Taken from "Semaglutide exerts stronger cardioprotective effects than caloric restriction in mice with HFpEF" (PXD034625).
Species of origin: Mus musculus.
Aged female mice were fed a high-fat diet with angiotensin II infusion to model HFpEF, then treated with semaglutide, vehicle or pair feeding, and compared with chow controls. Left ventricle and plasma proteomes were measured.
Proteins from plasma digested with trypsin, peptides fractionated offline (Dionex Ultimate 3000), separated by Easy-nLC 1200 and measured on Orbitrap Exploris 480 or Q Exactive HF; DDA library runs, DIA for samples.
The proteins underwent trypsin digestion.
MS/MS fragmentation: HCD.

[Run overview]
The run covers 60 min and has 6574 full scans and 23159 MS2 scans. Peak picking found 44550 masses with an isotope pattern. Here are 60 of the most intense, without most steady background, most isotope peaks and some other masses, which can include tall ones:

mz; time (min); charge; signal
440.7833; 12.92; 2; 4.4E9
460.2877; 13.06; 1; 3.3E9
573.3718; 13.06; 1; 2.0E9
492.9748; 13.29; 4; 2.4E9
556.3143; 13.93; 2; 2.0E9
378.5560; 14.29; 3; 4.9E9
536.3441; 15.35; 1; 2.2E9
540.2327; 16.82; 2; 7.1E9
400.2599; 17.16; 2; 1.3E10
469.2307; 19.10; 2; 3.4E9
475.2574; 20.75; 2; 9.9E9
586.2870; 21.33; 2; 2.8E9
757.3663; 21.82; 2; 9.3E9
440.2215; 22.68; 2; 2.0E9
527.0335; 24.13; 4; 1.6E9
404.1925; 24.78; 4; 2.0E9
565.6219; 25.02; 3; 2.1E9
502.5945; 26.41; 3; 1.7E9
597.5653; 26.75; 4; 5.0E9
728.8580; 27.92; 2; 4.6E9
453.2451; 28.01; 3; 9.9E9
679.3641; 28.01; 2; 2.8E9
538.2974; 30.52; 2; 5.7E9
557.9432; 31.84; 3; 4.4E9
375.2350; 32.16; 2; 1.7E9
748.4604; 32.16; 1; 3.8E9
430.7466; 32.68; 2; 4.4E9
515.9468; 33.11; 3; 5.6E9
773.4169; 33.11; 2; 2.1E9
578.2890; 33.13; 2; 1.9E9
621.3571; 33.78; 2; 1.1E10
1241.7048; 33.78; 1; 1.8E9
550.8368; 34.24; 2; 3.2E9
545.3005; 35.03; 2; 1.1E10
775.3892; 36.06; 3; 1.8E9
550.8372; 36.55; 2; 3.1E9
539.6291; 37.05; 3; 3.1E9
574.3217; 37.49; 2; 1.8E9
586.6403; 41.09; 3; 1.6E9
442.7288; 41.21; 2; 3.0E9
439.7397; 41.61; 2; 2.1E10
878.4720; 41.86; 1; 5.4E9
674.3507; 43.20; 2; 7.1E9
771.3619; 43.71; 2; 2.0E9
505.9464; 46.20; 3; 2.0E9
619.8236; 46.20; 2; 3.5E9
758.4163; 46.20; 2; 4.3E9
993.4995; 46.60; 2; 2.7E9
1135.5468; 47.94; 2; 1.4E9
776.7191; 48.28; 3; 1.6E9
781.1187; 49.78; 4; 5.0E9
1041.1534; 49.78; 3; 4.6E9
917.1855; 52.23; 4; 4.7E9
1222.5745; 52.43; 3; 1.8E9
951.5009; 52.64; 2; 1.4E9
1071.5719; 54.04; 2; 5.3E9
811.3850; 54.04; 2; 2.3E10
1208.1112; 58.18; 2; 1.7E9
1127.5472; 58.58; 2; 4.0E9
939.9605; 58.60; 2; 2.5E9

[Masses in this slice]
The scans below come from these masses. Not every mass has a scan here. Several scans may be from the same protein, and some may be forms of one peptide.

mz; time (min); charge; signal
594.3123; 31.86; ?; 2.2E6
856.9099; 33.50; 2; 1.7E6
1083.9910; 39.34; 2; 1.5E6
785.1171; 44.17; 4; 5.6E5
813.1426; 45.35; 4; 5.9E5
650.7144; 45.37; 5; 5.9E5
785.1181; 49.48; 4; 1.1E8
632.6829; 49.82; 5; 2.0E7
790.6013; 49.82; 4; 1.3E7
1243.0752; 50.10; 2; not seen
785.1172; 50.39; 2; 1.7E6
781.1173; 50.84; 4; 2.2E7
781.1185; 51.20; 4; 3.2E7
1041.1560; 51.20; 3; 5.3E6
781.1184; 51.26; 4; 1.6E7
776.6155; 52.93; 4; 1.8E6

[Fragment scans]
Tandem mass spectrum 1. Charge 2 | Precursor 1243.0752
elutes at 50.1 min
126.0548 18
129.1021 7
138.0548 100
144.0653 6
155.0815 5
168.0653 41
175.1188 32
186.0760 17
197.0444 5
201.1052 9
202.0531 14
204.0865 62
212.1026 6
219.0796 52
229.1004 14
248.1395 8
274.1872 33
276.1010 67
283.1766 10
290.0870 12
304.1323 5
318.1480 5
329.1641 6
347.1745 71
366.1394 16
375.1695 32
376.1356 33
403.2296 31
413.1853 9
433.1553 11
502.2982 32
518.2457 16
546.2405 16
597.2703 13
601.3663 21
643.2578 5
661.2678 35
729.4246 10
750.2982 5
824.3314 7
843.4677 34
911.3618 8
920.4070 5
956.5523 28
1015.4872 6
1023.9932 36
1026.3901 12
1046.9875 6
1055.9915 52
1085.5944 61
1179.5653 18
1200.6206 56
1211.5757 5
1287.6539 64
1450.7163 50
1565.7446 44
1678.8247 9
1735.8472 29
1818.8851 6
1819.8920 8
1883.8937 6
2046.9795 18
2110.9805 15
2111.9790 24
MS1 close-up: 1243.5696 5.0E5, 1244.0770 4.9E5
Peptide: AM(ox)GVPMM(ox)GLDYSDEINQVVEVR
Conf.: possible, 60%
Other contenders: AM(ox)GVPM(ox)MGLDYSDEINQVVEVR (possible, 40%)
Source protein: Pregnancy zone protein (Pzp, Q61838)
Annotation, assuming the first:
175.1188 y1
274.1872 y2
403.2296 y3
502.2982 y4
601.3663 y5
729.4246 y6
843.4677 y7
956.5523 y8
1085.5944 y9
1200.6206 y10
1287.6539 y11
1450.7163 y12
1565.7446 y13
1678.8247 y14
1735.8472 y15
2110.9805 y18
1055.9915 y18++
219.0796 b2
276.1010 b3
375.1695 b4
750.2982 b7
920.4070 b9
1818.8851 y16-CH4SO
2046.9795 y18-CH4SO
1023.9932 y18-CH4SO++
1046.9875 y18-H2O++
155.0815 b2-CH4SO
212.1026 b3-CH4SO
347.1745 a4
201.1052 int PM-CO
229.1004 int PM
304.1323 int M(ox)GV
318.1480 int M(ox)GL
376.1356 int PMM(ox)
433.1553 int PMM(ox)G
546.2405 int PMM(ox)GL
661.2678 int PMM(ox)GLD
1819.8920 y16-CH4SO iso1
2111.9790 y18 iso1

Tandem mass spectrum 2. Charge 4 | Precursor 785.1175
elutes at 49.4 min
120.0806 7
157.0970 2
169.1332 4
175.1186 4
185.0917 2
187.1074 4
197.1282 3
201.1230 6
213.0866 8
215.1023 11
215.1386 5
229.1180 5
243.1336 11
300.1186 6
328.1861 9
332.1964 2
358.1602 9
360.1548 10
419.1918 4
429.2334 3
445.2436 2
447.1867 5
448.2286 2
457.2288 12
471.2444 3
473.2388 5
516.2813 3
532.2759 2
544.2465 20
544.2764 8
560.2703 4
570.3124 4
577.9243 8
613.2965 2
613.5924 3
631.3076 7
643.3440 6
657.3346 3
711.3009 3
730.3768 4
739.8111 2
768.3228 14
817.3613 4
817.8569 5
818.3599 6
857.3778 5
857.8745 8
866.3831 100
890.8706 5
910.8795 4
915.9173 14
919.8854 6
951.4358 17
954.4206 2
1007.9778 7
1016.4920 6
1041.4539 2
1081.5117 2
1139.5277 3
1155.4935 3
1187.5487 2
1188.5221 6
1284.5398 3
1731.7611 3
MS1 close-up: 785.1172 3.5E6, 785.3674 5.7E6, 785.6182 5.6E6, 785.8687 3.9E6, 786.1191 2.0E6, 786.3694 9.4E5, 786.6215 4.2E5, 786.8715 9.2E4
Peptide: VDLEISPDFLAVP(ox)VGGHENSHC(cam)IC(cam)GNER
Conf.: unlikely, 10%
Other contenders: VDLEISPDFLAVPVGGH(ox)ENSHC(cam)IC(cam)GNER (unlikely, 10%); VDLEISPDFLAVPVGGHENSH(ox)C(cam)IC(cam)GNER (unlikely, 10%); none of these (likely, 70%)
Source protein: Pregnancy zone protein (Pzp, Q61838), if the peptide is right
Annotation, assuming the first:
175.1186 y1
919.8854 y16++
613.5924 y16+++
215.1023 b2
328.1861 b3
457.2288 b4
570.3124 b5
1016.4920 b9
910.8795 y16-H2O++
187.1074 a2
429.2334 a4
120.0806 immonium F

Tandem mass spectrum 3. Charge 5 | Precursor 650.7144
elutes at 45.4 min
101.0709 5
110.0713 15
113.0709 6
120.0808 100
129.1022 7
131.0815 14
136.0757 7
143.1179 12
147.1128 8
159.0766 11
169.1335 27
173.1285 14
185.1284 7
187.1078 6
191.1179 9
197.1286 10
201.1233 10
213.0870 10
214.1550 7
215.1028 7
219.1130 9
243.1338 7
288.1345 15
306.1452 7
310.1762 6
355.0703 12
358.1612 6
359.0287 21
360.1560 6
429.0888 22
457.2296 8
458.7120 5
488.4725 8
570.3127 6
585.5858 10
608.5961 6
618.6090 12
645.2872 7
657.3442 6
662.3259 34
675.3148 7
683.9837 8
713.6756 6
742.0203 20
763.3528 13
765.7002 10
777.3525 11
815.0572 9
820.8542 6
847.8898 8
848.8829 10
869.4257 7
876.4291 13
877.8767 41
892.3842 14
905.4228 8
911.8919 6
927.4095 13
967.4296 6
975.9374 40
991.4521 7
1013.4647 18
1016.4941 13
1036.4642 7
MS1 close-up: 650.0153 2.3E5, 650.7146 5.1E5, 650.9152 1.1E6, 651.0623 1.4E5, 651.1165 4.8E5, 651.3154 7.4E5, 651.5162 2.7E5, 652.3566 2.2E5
Peptide: VDLEISPDFLAVPVGGHENSHC(cam)IC(cam)GNERK
Conf.: confident, 99%
Source protein: Pregnancy zone protein (Pzp, Q61838)
Annotation:
147.1128 y1
763.3528 y6
876.4291 y7
1036.4642 y8
820.8542 y13++
877.8767 y15++
585.5858 y15+++
927.4095 y16++
618.6090 y16+++
975.9374 y17++
683.9837 y18+++
215.1028 b2
457.2296 b4
570.3127 b5
657.3442 b6
869.4257 b8
1016.4941 b9
129.1022 y1-H2O
967.4296 y17-NH3++
310.1762 b3-H2O
187.1078 a2
169.1335 int VP-CO
173.1285 int IS-CO
185.1284 int LA
197.1286 int VP
201.1233 int IS
213.0870 int PD
243.1338 int LE
358.1612 int DLE
360.1560 int PDF
110.0713 immonium H
120.0808 immonium F

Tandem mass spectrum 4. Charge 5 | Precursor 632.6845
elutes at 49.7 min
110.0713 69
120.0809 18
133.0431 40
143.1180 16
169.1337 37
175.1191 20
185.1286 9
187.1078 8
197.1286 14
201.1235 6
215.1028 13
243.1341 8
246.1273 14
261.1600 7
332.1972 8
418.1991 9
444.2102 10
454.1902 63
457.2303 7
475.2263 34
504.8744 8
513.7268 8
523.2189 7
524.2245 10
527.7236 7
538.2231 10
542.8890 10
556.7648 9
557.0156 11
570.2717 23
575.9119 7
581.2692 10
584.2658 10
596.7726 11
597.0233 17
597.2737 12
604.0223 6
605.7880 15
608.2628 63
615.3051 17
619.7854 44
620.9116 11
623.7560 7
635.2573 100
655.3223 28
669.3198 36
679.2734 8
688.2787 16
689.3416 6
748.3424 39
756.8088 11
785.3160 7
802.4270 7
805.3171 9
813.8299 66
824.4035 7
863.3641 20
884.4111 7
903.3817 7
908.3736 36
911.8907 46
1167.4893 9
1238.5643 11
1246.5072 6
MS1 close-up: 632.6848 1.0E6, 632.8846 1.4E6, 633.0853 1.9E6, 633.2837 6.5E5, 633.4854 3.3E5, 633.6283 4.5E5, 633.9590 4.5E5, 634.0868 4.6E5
Peptide: VDLEISPDFLAVPVGGHENSHC(cam)IC(cam)GNER, carrying a calcium ion in place of two protons (+37.947 Da) at an undetermined site
Conf.: probable, 90%
Source protein: Pregnancy zone protein (Pzp, Q61838)
Annotation:
175.1191 y1
475.2263 y4
635.2573 y5
748.3424 y6
908.3736 y7
523.2189 y8++
1246.5072 y10
623.7560 y10++
688.2787 y11++
756.8088 y12++
504.8744 y12+++
785.3160 y13++
813.8299 y14++
542.8890 y14+++
863.3641 y15++
575.9119 y15+++
911.8907 y16++
608.2628 y16+++
215.1028 b2
457.2303 b4
1238.5643 b11
679.2734 y11-H2O++
805.3171 y14-NH3++
903.3817 y16-NH3++
187.1078 a2
169.1337 int VP-CO
185.1286 int LA
197.1286 int VP
201.1235 int IS
243.1341 int LE
261.1600 int FL
332.1972 int FLA
110.0713 immonium H
120.0809 immonium F
133.0431 immonium C(cam)

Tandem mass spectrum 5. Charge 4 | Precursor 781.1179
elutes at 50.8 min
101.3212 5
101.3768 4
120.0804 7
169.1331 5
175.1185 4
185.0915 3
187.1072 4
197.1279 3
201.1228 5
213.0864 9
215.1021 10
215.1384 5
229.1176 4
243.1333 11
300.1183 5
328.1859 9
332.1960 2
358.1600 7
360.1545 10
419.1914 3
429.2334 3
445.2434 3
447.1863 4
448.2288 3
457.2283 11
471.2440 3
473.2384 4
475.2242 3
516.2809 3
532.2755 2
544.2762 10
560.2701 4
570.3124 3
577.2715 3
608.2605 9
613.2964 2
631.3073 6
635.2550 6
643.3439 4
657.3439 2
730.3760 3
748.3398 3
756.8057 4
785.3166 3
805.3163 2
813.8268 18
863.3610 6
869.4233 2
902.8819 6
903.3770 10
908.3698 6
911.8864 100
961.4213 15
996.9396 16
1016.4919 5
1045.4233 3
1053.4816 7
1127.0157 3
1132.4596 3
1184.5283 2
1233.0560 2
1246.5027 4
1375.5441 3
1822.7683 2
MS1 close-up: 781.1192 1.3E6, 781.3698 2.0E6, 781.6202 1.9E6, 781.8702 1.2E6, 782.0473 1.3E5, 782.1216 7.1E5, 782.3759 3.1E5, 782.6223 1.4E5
Compared with scan 4, this peptide measures about 37.94 Da lighter. Shared peaks include that scan's y7, y10, y12++, y13++, y14++, y15++, y16++ and y16+++.
Peptide: VDLEISPDFLAVPVGGHENSHC(cam)IC(cam)GNER
Conf.: confident, 99%
Source protein: Pregnancy zone protein (Pzp, Q61838)
Annotation:
175.1185 y1
475.2242 y4
635.2550 y5
748.3398 y6
908.3698 y7
1045.4233 y8
1132.4596 y9
1246.5027 y10
1375.5441 y11
756.8057 y12++
785.3166 y13++
813.8268 y14++
863.3610 y15++
1822.7683 y16
911.8864 y16++
608.2605 y16+++
961.4213 y17++
996.9396 y18++
1053.4816 y19++
1127.0157 y20++
1184.5283 y21++
1233.0560 y22++
215.1021 b2
328.1859 b3
457.2283 b4
570.3124 b5
657.3439 b6
869.4233 b8
1016.4919 b9
805.3163 y14-NH3++
902.8819 y16-H2O++
903.3770 y16-NH3++
187.1072 a2
429.2334 a4
169.1331 int VP-CO
185.0915 int SP
197.1279 int VP
201.1228 int IS
213.0864 int PD
215.1384 int LE-CO
229.1176 int DL
243.1333 int LE
300.1183 int SPD
332.1960 int FLA
358.1600 int DLE
360.1545 int PDF
447.1863 int SPDF
448.2288 int PVGGH
471.2440 int DLEI
473.2384 int PDFL
544.2762 int PDFLA
577.2715 int PVGGHE
643.3439 int PDFLAV
120.0804 immonium F

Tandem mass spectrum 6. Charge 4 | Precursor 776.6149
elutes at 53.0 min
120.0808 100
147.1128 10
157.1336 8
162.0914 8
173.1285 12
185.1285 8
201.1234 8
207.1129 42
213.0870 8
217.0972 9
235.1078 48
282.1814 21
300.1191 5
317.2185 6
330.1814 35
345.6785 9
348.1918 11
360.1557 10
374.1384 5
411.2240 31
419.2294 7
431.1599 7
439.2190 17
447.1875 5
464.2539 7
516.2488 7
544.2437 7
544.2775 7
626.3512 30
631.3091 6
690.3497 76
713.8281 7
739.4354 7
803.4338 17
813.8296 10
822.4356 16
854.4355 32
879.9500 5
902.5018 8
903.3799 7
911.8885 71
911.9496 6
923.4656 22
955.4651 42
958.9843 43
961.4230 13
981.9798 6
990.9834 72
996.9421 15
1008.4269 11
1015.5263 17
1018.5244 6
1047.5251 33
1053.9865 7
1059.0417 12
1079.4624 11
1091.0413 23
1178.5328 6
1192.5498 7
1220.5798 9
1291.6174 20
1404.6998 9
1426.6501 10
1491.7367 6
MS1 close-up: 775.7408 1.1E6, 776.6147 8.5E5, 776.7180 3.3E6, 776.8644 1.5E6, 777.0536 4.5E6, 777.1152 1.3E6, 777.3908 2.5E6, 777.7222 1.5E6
Peptide: VD(-h2o)LEISPDFLAVPVGGHENSHC(cam)IC(cam)GNER
Conf.: unlikely, 25%
Other contenders: VDLE(-h2o)ISPDFLAVPVGGHENSHC(cam)IC(cam)GNER (unlikely, 5%); none of these (likely, 70%)
Source protein: Pregnancy zone protein (Pzp, Q61838), if the peptide is right
Annotation, assuming the first:
813.8296 y14++
911.8885 y16++
961.4230 y17++
996.9421 y18++
439.2190 b4
903.3799 y16-NH3++
282.1814 a3
411.2240 a4
300.1191 int SPD
360.1557 int PDF
447.1875 int SPDF
544.2775 int PDFLA
120.0808 immonium F

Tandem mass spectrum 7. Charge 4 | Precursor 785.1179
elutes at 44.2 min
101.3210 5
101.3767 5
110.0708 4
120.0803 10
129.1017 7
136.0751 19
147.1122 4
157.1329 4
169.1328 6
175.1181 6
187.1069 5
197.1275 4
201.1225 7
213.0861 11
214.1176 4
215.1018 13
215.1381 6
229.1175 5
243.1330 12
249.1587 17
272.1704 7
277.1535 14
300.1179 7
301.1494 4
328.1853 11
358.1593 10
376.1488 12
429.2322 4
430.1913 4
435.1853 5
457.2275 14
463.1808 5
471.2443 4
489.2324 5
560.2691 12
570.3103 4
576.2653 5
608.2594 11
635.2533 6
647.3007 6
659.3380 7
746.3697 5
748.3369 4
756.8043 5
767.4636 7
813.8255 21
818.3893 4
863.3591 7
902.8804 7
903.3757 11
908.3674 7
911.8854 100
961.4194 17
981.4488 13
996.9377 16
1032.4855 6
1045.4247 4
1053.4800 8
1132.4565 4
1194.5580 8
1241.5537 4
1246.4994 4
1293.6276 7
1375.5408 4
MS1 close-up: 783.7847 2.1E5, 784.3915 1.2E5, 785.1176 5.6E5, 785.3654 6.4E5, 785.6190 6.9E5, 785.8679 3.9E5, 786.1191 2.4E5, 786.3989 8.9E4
Relative to scan 5, this peptide measures about 16.00 Da heavier. The peaks in common include scan 5's y12++, y14++, y15++, y16++, y16+++, y17++, y18++ and y19++. Shifted by that mass: scan 5's b9 to 1032.4855.
Peptide: VDLEISP(ox)DFLAVPVGGHENSHC(cam)IC(cam)GNER
Conf.: likely, 70%
Other contenders: none of these (unlikely, 30%)
Source protein: Pregnancy zone protein (Pzp, Q61838), if the peptide is right
Annotation:
175.1181 y1
635.2533 y5
748.3369 y6
908.3674 y7
1045.4247 y8
1132.4565 y9
1246.4994 y10
1375.5408 y11
756.8043 y12++
813.8255 y14++
863.3591 y15++
911.8854 y16++
608.2594 y16+++
961.4194 y17++
996.9377 y18++
1053.4800 y19++
215.1018 b2
328.1853 b3
457.2275 b4
570.3103 b5
1032.4855 b9
902.8804 y16-H2O++
903.3757 y16-NH3++
187.1069 a2
429.2322 a4
169.1328 int VP-CO
197.1275 int VP
201.1225 int IS
214.1176 int VGG
215.1381 int LE-CO
229.1175 int DL
243.1330 int LE
358.1593 int DLE
376.1488 int P(ox)DF
463.1808 int SP(ox)DF
471.2443 int DLEI
489.2324 int P(ox)DFL
560.2691 int P(ox)DFLA
659.3380 int P(ox)DFLAV
110.0708 immonium H
120.0803 immonium F

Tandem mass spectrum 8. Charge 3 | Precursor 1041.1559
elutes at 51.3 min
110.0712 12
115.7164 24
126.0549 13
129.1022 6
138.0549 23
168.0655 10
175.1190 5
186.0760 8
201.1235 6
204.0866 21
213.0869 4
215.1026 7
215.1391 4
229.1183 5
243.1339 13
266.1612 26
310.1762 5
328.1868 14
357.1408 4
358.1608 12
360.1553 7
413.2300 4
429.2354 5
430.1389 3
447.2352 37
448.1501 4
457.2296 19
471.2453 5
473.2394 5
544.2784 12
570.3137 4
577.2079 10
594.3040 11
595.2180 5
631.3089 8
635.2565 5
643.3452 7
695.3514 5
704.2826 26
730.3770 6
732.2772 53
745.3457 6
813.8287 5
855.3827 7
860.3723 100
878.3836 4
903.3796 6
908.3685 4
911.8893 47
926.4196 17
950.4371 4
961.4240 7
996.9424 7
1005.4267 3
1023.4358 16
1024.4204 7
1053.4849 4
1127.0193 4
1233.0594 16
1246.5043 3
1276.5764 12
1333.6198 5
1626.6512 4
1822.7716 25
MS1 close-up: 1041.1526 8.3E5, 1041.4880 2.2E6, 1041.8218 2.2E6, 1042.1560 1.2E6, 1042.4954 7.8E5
Same neutral mass as scan 5, at another charge and at about the same time. Recurring here: scan 5's y14++, y16, y16++, y17++, y18++, y19++, y20++ and y22++.
Peptide: VDLEISPDFLAVPVGGHENSHC(cam)IC(cam)GNER
Conf.: confident, 99%
Source protein: Pregnancy zone protein (Pzp, Q61838)
Annotation:
175.1190 y1
635.2565 y5
908.3685 y7
1246.5043 y10
1626.6512 y14
813.8287 y14++
1822.7716 y16
911.8893 y16++
961.4240 y17++
996.9424 y18++
1053.4849 y19++
1127.0193 y20++
1233.0594 y22++
1276.5764 y23++
215.1026 b2
328.1868 b3
457.2296 b4
570.3137 b5
903.3796 y16-NH3++
310.1762 b3-H2O
429.2354 a4
358.1608 int DLE
360.1553 int PDF
471.2453 int DLEI
473.2394 int PDFL
544.2784 int PDFLA
643.3452 int PDFLAV
110.0712 immonium H

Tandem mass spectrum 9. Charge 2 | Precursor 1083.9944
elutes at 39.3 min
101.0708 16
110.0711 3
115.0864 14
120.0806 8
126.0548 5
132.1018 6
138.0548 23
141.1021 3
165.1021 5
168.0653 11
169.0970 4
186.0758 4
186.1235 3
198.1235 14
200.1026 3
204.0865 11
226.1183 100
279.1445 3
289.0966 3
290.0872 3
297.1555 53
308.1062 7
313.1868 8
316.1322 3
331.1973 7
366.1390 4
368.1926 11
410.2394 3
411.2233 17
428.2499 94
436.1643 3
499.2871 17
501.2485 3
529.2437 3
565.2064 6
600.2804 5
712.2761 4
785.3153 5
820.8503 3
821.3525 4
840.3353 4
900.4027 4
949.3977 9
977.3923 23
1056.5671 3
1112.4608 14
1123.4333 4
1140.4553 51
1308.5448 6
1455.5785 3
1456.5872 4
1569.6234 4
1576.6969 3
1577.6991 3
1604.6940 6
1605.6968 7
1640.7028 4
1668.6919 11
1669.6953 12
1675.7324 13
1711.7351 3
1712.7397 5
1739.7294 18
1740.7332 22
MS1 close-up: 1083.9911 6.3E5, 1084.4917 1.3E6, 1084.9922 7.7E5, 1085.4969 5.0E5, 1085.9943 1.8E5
Peptide: FC(cam)QEFQHYPAM(ox)GGVAPQAL
Conf.: confident, 99%
Source protein: Pregnancy zone protein (Pzp, Q61838)
Annotation:
132.1018 y1
331.1973 y3
428.2499 y4
499.2871 y5
308.1062 b2
436.1643 b3
565.2064 b4
712.2761 b5
840.3353 b6
977.3923 b7
1140.4553 b8
1308.5448 b10
1455.5785 b11
1569.6234 b13
785.3153 b13++
1668.6919 b14
1739.7294 b15
313.1868 y3-H2O
410.2394 y4-H2O
411.2233 y4-NH3
1123.4333 b8-NH3
1604.6940 b14-CH4SO
1675.7324 b15-CH4SO
949.3977 a7
1112.4608 a8
1640.7028 a14
1711.7351 a15
141.1021 int PA-CO
169.0970 int PA
198.1235 int PQ-CO
200.1026 int QA
226.1183 int PQ
289.0966 int C(cam)Q
297.1555 int APQ
316.1322 int PAM(ox)
368.1926 int APQA
529.2437 int PAM(ox)GGV
101.0708 immonium Q
110.0711 immonium H
120.0806 immonium F
1456.5872 b11 iso1
1605.6968 b14-CH4SO iso1
1669.6953 b14 iso1
1712.7397 a15 iso1
1740.7332 b15 iso1

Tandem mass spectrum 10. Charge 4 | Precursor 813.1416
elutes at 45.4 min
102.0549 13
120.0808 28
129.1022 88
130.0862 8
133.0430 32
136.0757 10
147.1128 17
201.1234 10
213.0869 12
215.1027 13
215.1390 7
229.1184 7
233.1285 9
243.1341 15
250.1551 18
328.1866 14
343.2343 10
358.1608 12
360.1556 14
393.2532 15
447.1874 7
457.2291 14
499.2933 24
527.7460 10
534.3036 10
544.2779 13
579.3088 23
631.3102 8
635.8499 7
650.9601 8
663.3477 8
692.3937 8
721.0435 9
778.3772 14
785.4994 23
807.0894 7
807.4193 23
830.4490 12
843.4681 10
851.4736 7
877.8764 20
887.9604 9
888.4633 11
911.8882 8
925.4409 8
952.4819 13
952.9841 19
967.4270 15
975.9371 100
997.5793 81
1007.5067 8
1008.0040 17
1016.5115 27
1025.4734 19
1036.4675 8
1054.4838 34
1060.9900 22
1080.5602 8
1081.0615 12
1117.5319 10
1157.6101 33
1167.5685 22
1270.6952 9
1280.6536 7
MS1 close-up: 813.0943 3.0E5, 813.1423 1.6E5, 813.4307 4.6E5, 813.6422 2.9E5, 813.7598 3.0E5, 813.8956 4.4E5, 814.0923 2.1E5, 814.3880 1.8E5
Same neutral mass as scan 3, in a different charge state and at about the same time. Recurring here: scan 3's b2, b4, y1, y8, y15++ and y17++.
Peptide: VDLEISPDFLAVPVGGHENSHC(cam)IC(cam)GNERK
Conf.: probable, 90%
Source protein: Pregnancy zone protein (Pzp, Q61838)
Annotation:
147.1128 y1
1036.4675 y8
877.8764 y15++
975.9371 y17++
650.9601 y17+++
1025.4734 y18++
1060.9900 y19++
1117.5319 y20++
215.1027 b2
328.1866 b3
457.2291 b4
129.1022 y1-H2O
130.0862 y1-NH3
967.4270 y17-NH3++
358.1608 int DLE
360.1556 int PDF
447.1874 int SPDF
544.2779 int PDFLA
102.0549 immonium E
120.0808 immonium F
133.0430 immonium C(cam)

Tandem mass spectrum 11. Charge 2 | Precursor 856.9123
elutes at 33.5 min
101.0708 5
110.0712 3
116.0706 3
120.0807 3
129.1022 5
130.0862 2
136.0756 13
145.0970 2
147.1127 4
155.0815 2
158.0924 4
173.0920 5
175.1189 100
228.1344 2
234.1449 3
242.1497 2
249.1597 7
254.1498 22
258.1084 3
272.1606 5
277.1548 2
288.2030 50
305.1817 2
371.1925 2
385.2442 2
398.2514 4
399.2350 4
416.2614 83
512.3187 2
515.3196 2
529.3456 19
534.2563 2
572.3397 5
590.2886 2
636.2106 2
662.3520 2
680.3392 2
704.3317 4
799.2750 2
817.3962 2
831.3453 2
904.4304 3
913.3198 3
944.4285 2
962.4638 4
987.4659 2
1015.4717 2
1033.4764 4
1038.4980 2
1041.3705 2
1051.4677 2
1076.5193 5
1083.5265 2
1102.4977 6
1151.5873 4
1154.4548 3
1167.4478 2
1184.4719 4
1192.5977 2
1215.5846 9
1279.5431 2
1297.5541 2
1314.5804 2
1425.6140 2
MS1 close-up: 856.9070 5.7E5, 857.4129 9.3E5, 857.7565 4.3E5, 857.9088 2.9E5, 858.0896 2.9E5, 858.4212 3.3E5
Peptide: ATVLNYM(ox)SHC(triox)IQIR
Conf.: probable, 90%
Source protein: Pregnancy zone protein (Pzp, Q61838)
Annotation:
175.1189 y1
288.2030 y2
416.2614 y3
529.3456 y4
680.3392 y5
817.3962 y6
904.4304 y7
1051.4677 y8
173.0920 b2
272.1606 b3
385.2442 b4
662.3520 b6
1033.4764 b9
1184.4719 b10
1297.5541 b11
1425.6140 b12
158.0924 y1-NH3
398.2514 y3-H2O
399.2350 y3-NH3
512.3187 y4-NH3
987.4659 y8-CH4SO
155.0815 b2-H2O
254.1498 b3-H2O
1015.4717 b9-H2O
1167.4478 b10-NH3
1279.5431 b11-H2O
145.0970 a2
228.1344 int LN
242.1497 int IQ
101.0708 immonium Q
110.0712 immonium H
136.0756 immonium Y

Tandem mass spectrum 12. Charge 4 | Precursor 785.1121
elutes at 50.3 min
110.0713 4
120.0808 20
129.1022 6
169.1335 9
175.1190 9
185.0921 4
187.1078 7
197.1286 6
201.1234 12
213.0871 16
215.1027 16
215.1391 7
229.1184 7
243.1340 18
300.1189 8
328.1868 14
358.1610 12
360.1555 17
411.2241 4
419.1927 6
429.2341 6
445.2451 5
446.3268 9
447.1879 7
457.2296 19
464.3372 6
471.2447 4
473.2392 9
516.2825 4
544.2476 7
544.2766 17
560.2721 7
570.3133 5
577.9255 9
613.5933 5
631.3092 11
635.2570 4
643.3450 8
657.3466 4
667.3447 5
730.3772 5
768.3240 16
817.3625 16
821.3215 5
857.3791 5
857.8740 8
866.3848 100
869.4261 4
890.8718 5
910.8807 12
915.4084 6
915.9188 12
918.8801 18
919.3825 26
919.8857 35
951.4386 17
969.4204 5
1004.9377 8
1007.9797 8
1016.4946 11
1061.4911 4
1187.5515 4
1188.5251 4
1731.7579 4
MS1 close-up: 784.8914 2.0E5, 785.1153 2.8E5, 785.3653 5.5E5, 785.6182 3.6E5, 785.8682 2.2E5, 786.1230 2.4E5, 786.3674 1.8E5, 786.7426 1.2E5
Peptide: VDLEISPDFLAVP(ox)VGGHENSHC(cam)IC(cam)GNER
Conf.: unlikely, 15%
Other contenders: VDLEISPDFLAVPVGGHENSH(ox)C(cam)IC(cam)GNER (unlikely, 10%); VDLEISPDFLAVPVGGH(ox)ENSHC(cam)IC(cam)GNER (unlikely, 10%); none of these (likely, 65%)
Source protein: Pregnancy zone protein (Pzp, Q61838), if the peptide is right
Annotation, assuming the first:
175.1190 y1
635.2570 y5
919.8857 y16++
613.5933 y16+++
969.4204 y17++
1004.9377 y18++
1061.4911 y19++
215.1027 b2
328.1868 b3
457.2296 b4
570.3133 b5
657.3466 b6
869.4261 b8
1016.4946 b9
910.8807 y16-H2O++
187.1078 a2
429.2341 a4
300.1189 int SPD
358.1610 int DLE
360.1555 int PDF
447.1879 int SPDF
471.2447 int DLEI
473.2392 int PDFL
544.2766 int PDFLA
643.3450 int PDFLAV
110.0713 immonium H
120.0808 immonium F

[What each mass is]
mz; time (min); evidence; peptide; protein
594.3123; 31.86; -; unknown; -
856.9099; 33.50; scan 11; ATVLNYM(ox)SHC(triox)IQIR; Pzp
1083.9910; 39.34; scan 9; FC(cam)QEFQHYPAM(ox)GGVAPQAL; Pzp
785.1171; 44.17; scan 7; VDLEISP(ox)DFLAVPVGGHENSHC(cam)IC(cam)GNER (uncertain); Pzp, if the peptide is right
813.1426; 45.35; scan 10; VDLEISPDFLAVPVGGHENSHC(cam)IC(cam)GNERK; Pzp
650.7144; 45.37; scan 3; VDLEISPDFLAVPVGGHENSHC(cam)IC(cam)GNERK; Pzp
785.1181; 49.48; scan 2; VDLEISPDFLAVP(ox)VGGHENSHC(cam)IC(cam)GNER (only a guess); Pzp, if the peptide is right
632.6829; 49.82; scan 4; VDLEISPDFLAVPVGGHENSHC(cam)IC(cam)GNER, carrying a calcium ion in place of two protons (+37.947 Da) at an undetermined site; Pzp
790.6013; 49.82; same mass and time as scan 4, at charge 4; VDLEISPDFLAVPVGGHENSHC(cam)IC(cam)GNER + a calcium ion in place of two protons (+37.947 Da) (site open); Pzp
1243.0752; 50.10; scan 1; AM(ox)GVPMM(ox)GLDYSDEINQVVEVR (site uncertain); Pzp
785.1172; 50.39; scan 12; VDLEISPDFLAVP(ox)VGGHENSHC(cam)IC(cam)GNER (only a guess); Pzp, if the peptide is right
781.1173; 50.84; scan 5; VDLEISPDFLAVPVGGHENSHC(cam)IC(cam)GNER; Pzp
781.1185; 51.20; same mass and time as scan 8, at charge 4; VDLEISPDFLAVPVGGHENSHC(cam)IC(cam)GNER; Pzp
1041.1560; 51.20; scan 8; VDLEISPDFLAVPVGGHENSHC(cam)IC(cam)GNER; Pzp
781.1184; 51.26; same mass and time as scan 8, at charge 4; VDLEISPDFLAVPVGGHENSHC(cam)IC(cam)GNER; Pzp
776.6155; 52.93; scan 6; VD(-h2o)LEISPDFLAVPVGGHENSHC(cam)IC(cam)GNER (only a guess); Pzp, if the peptide is right

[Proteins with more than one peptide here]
- Scans 1, 3, 4, 5, 8, 9, 10 and 11: 5 peptides of Pregnancy zone protein (Pzp, Q61838). These scans cover residues 688-706, 719-740 and 824-866 of its 1495 residues. Scans 2, 6, 7 and 12 may belong here too.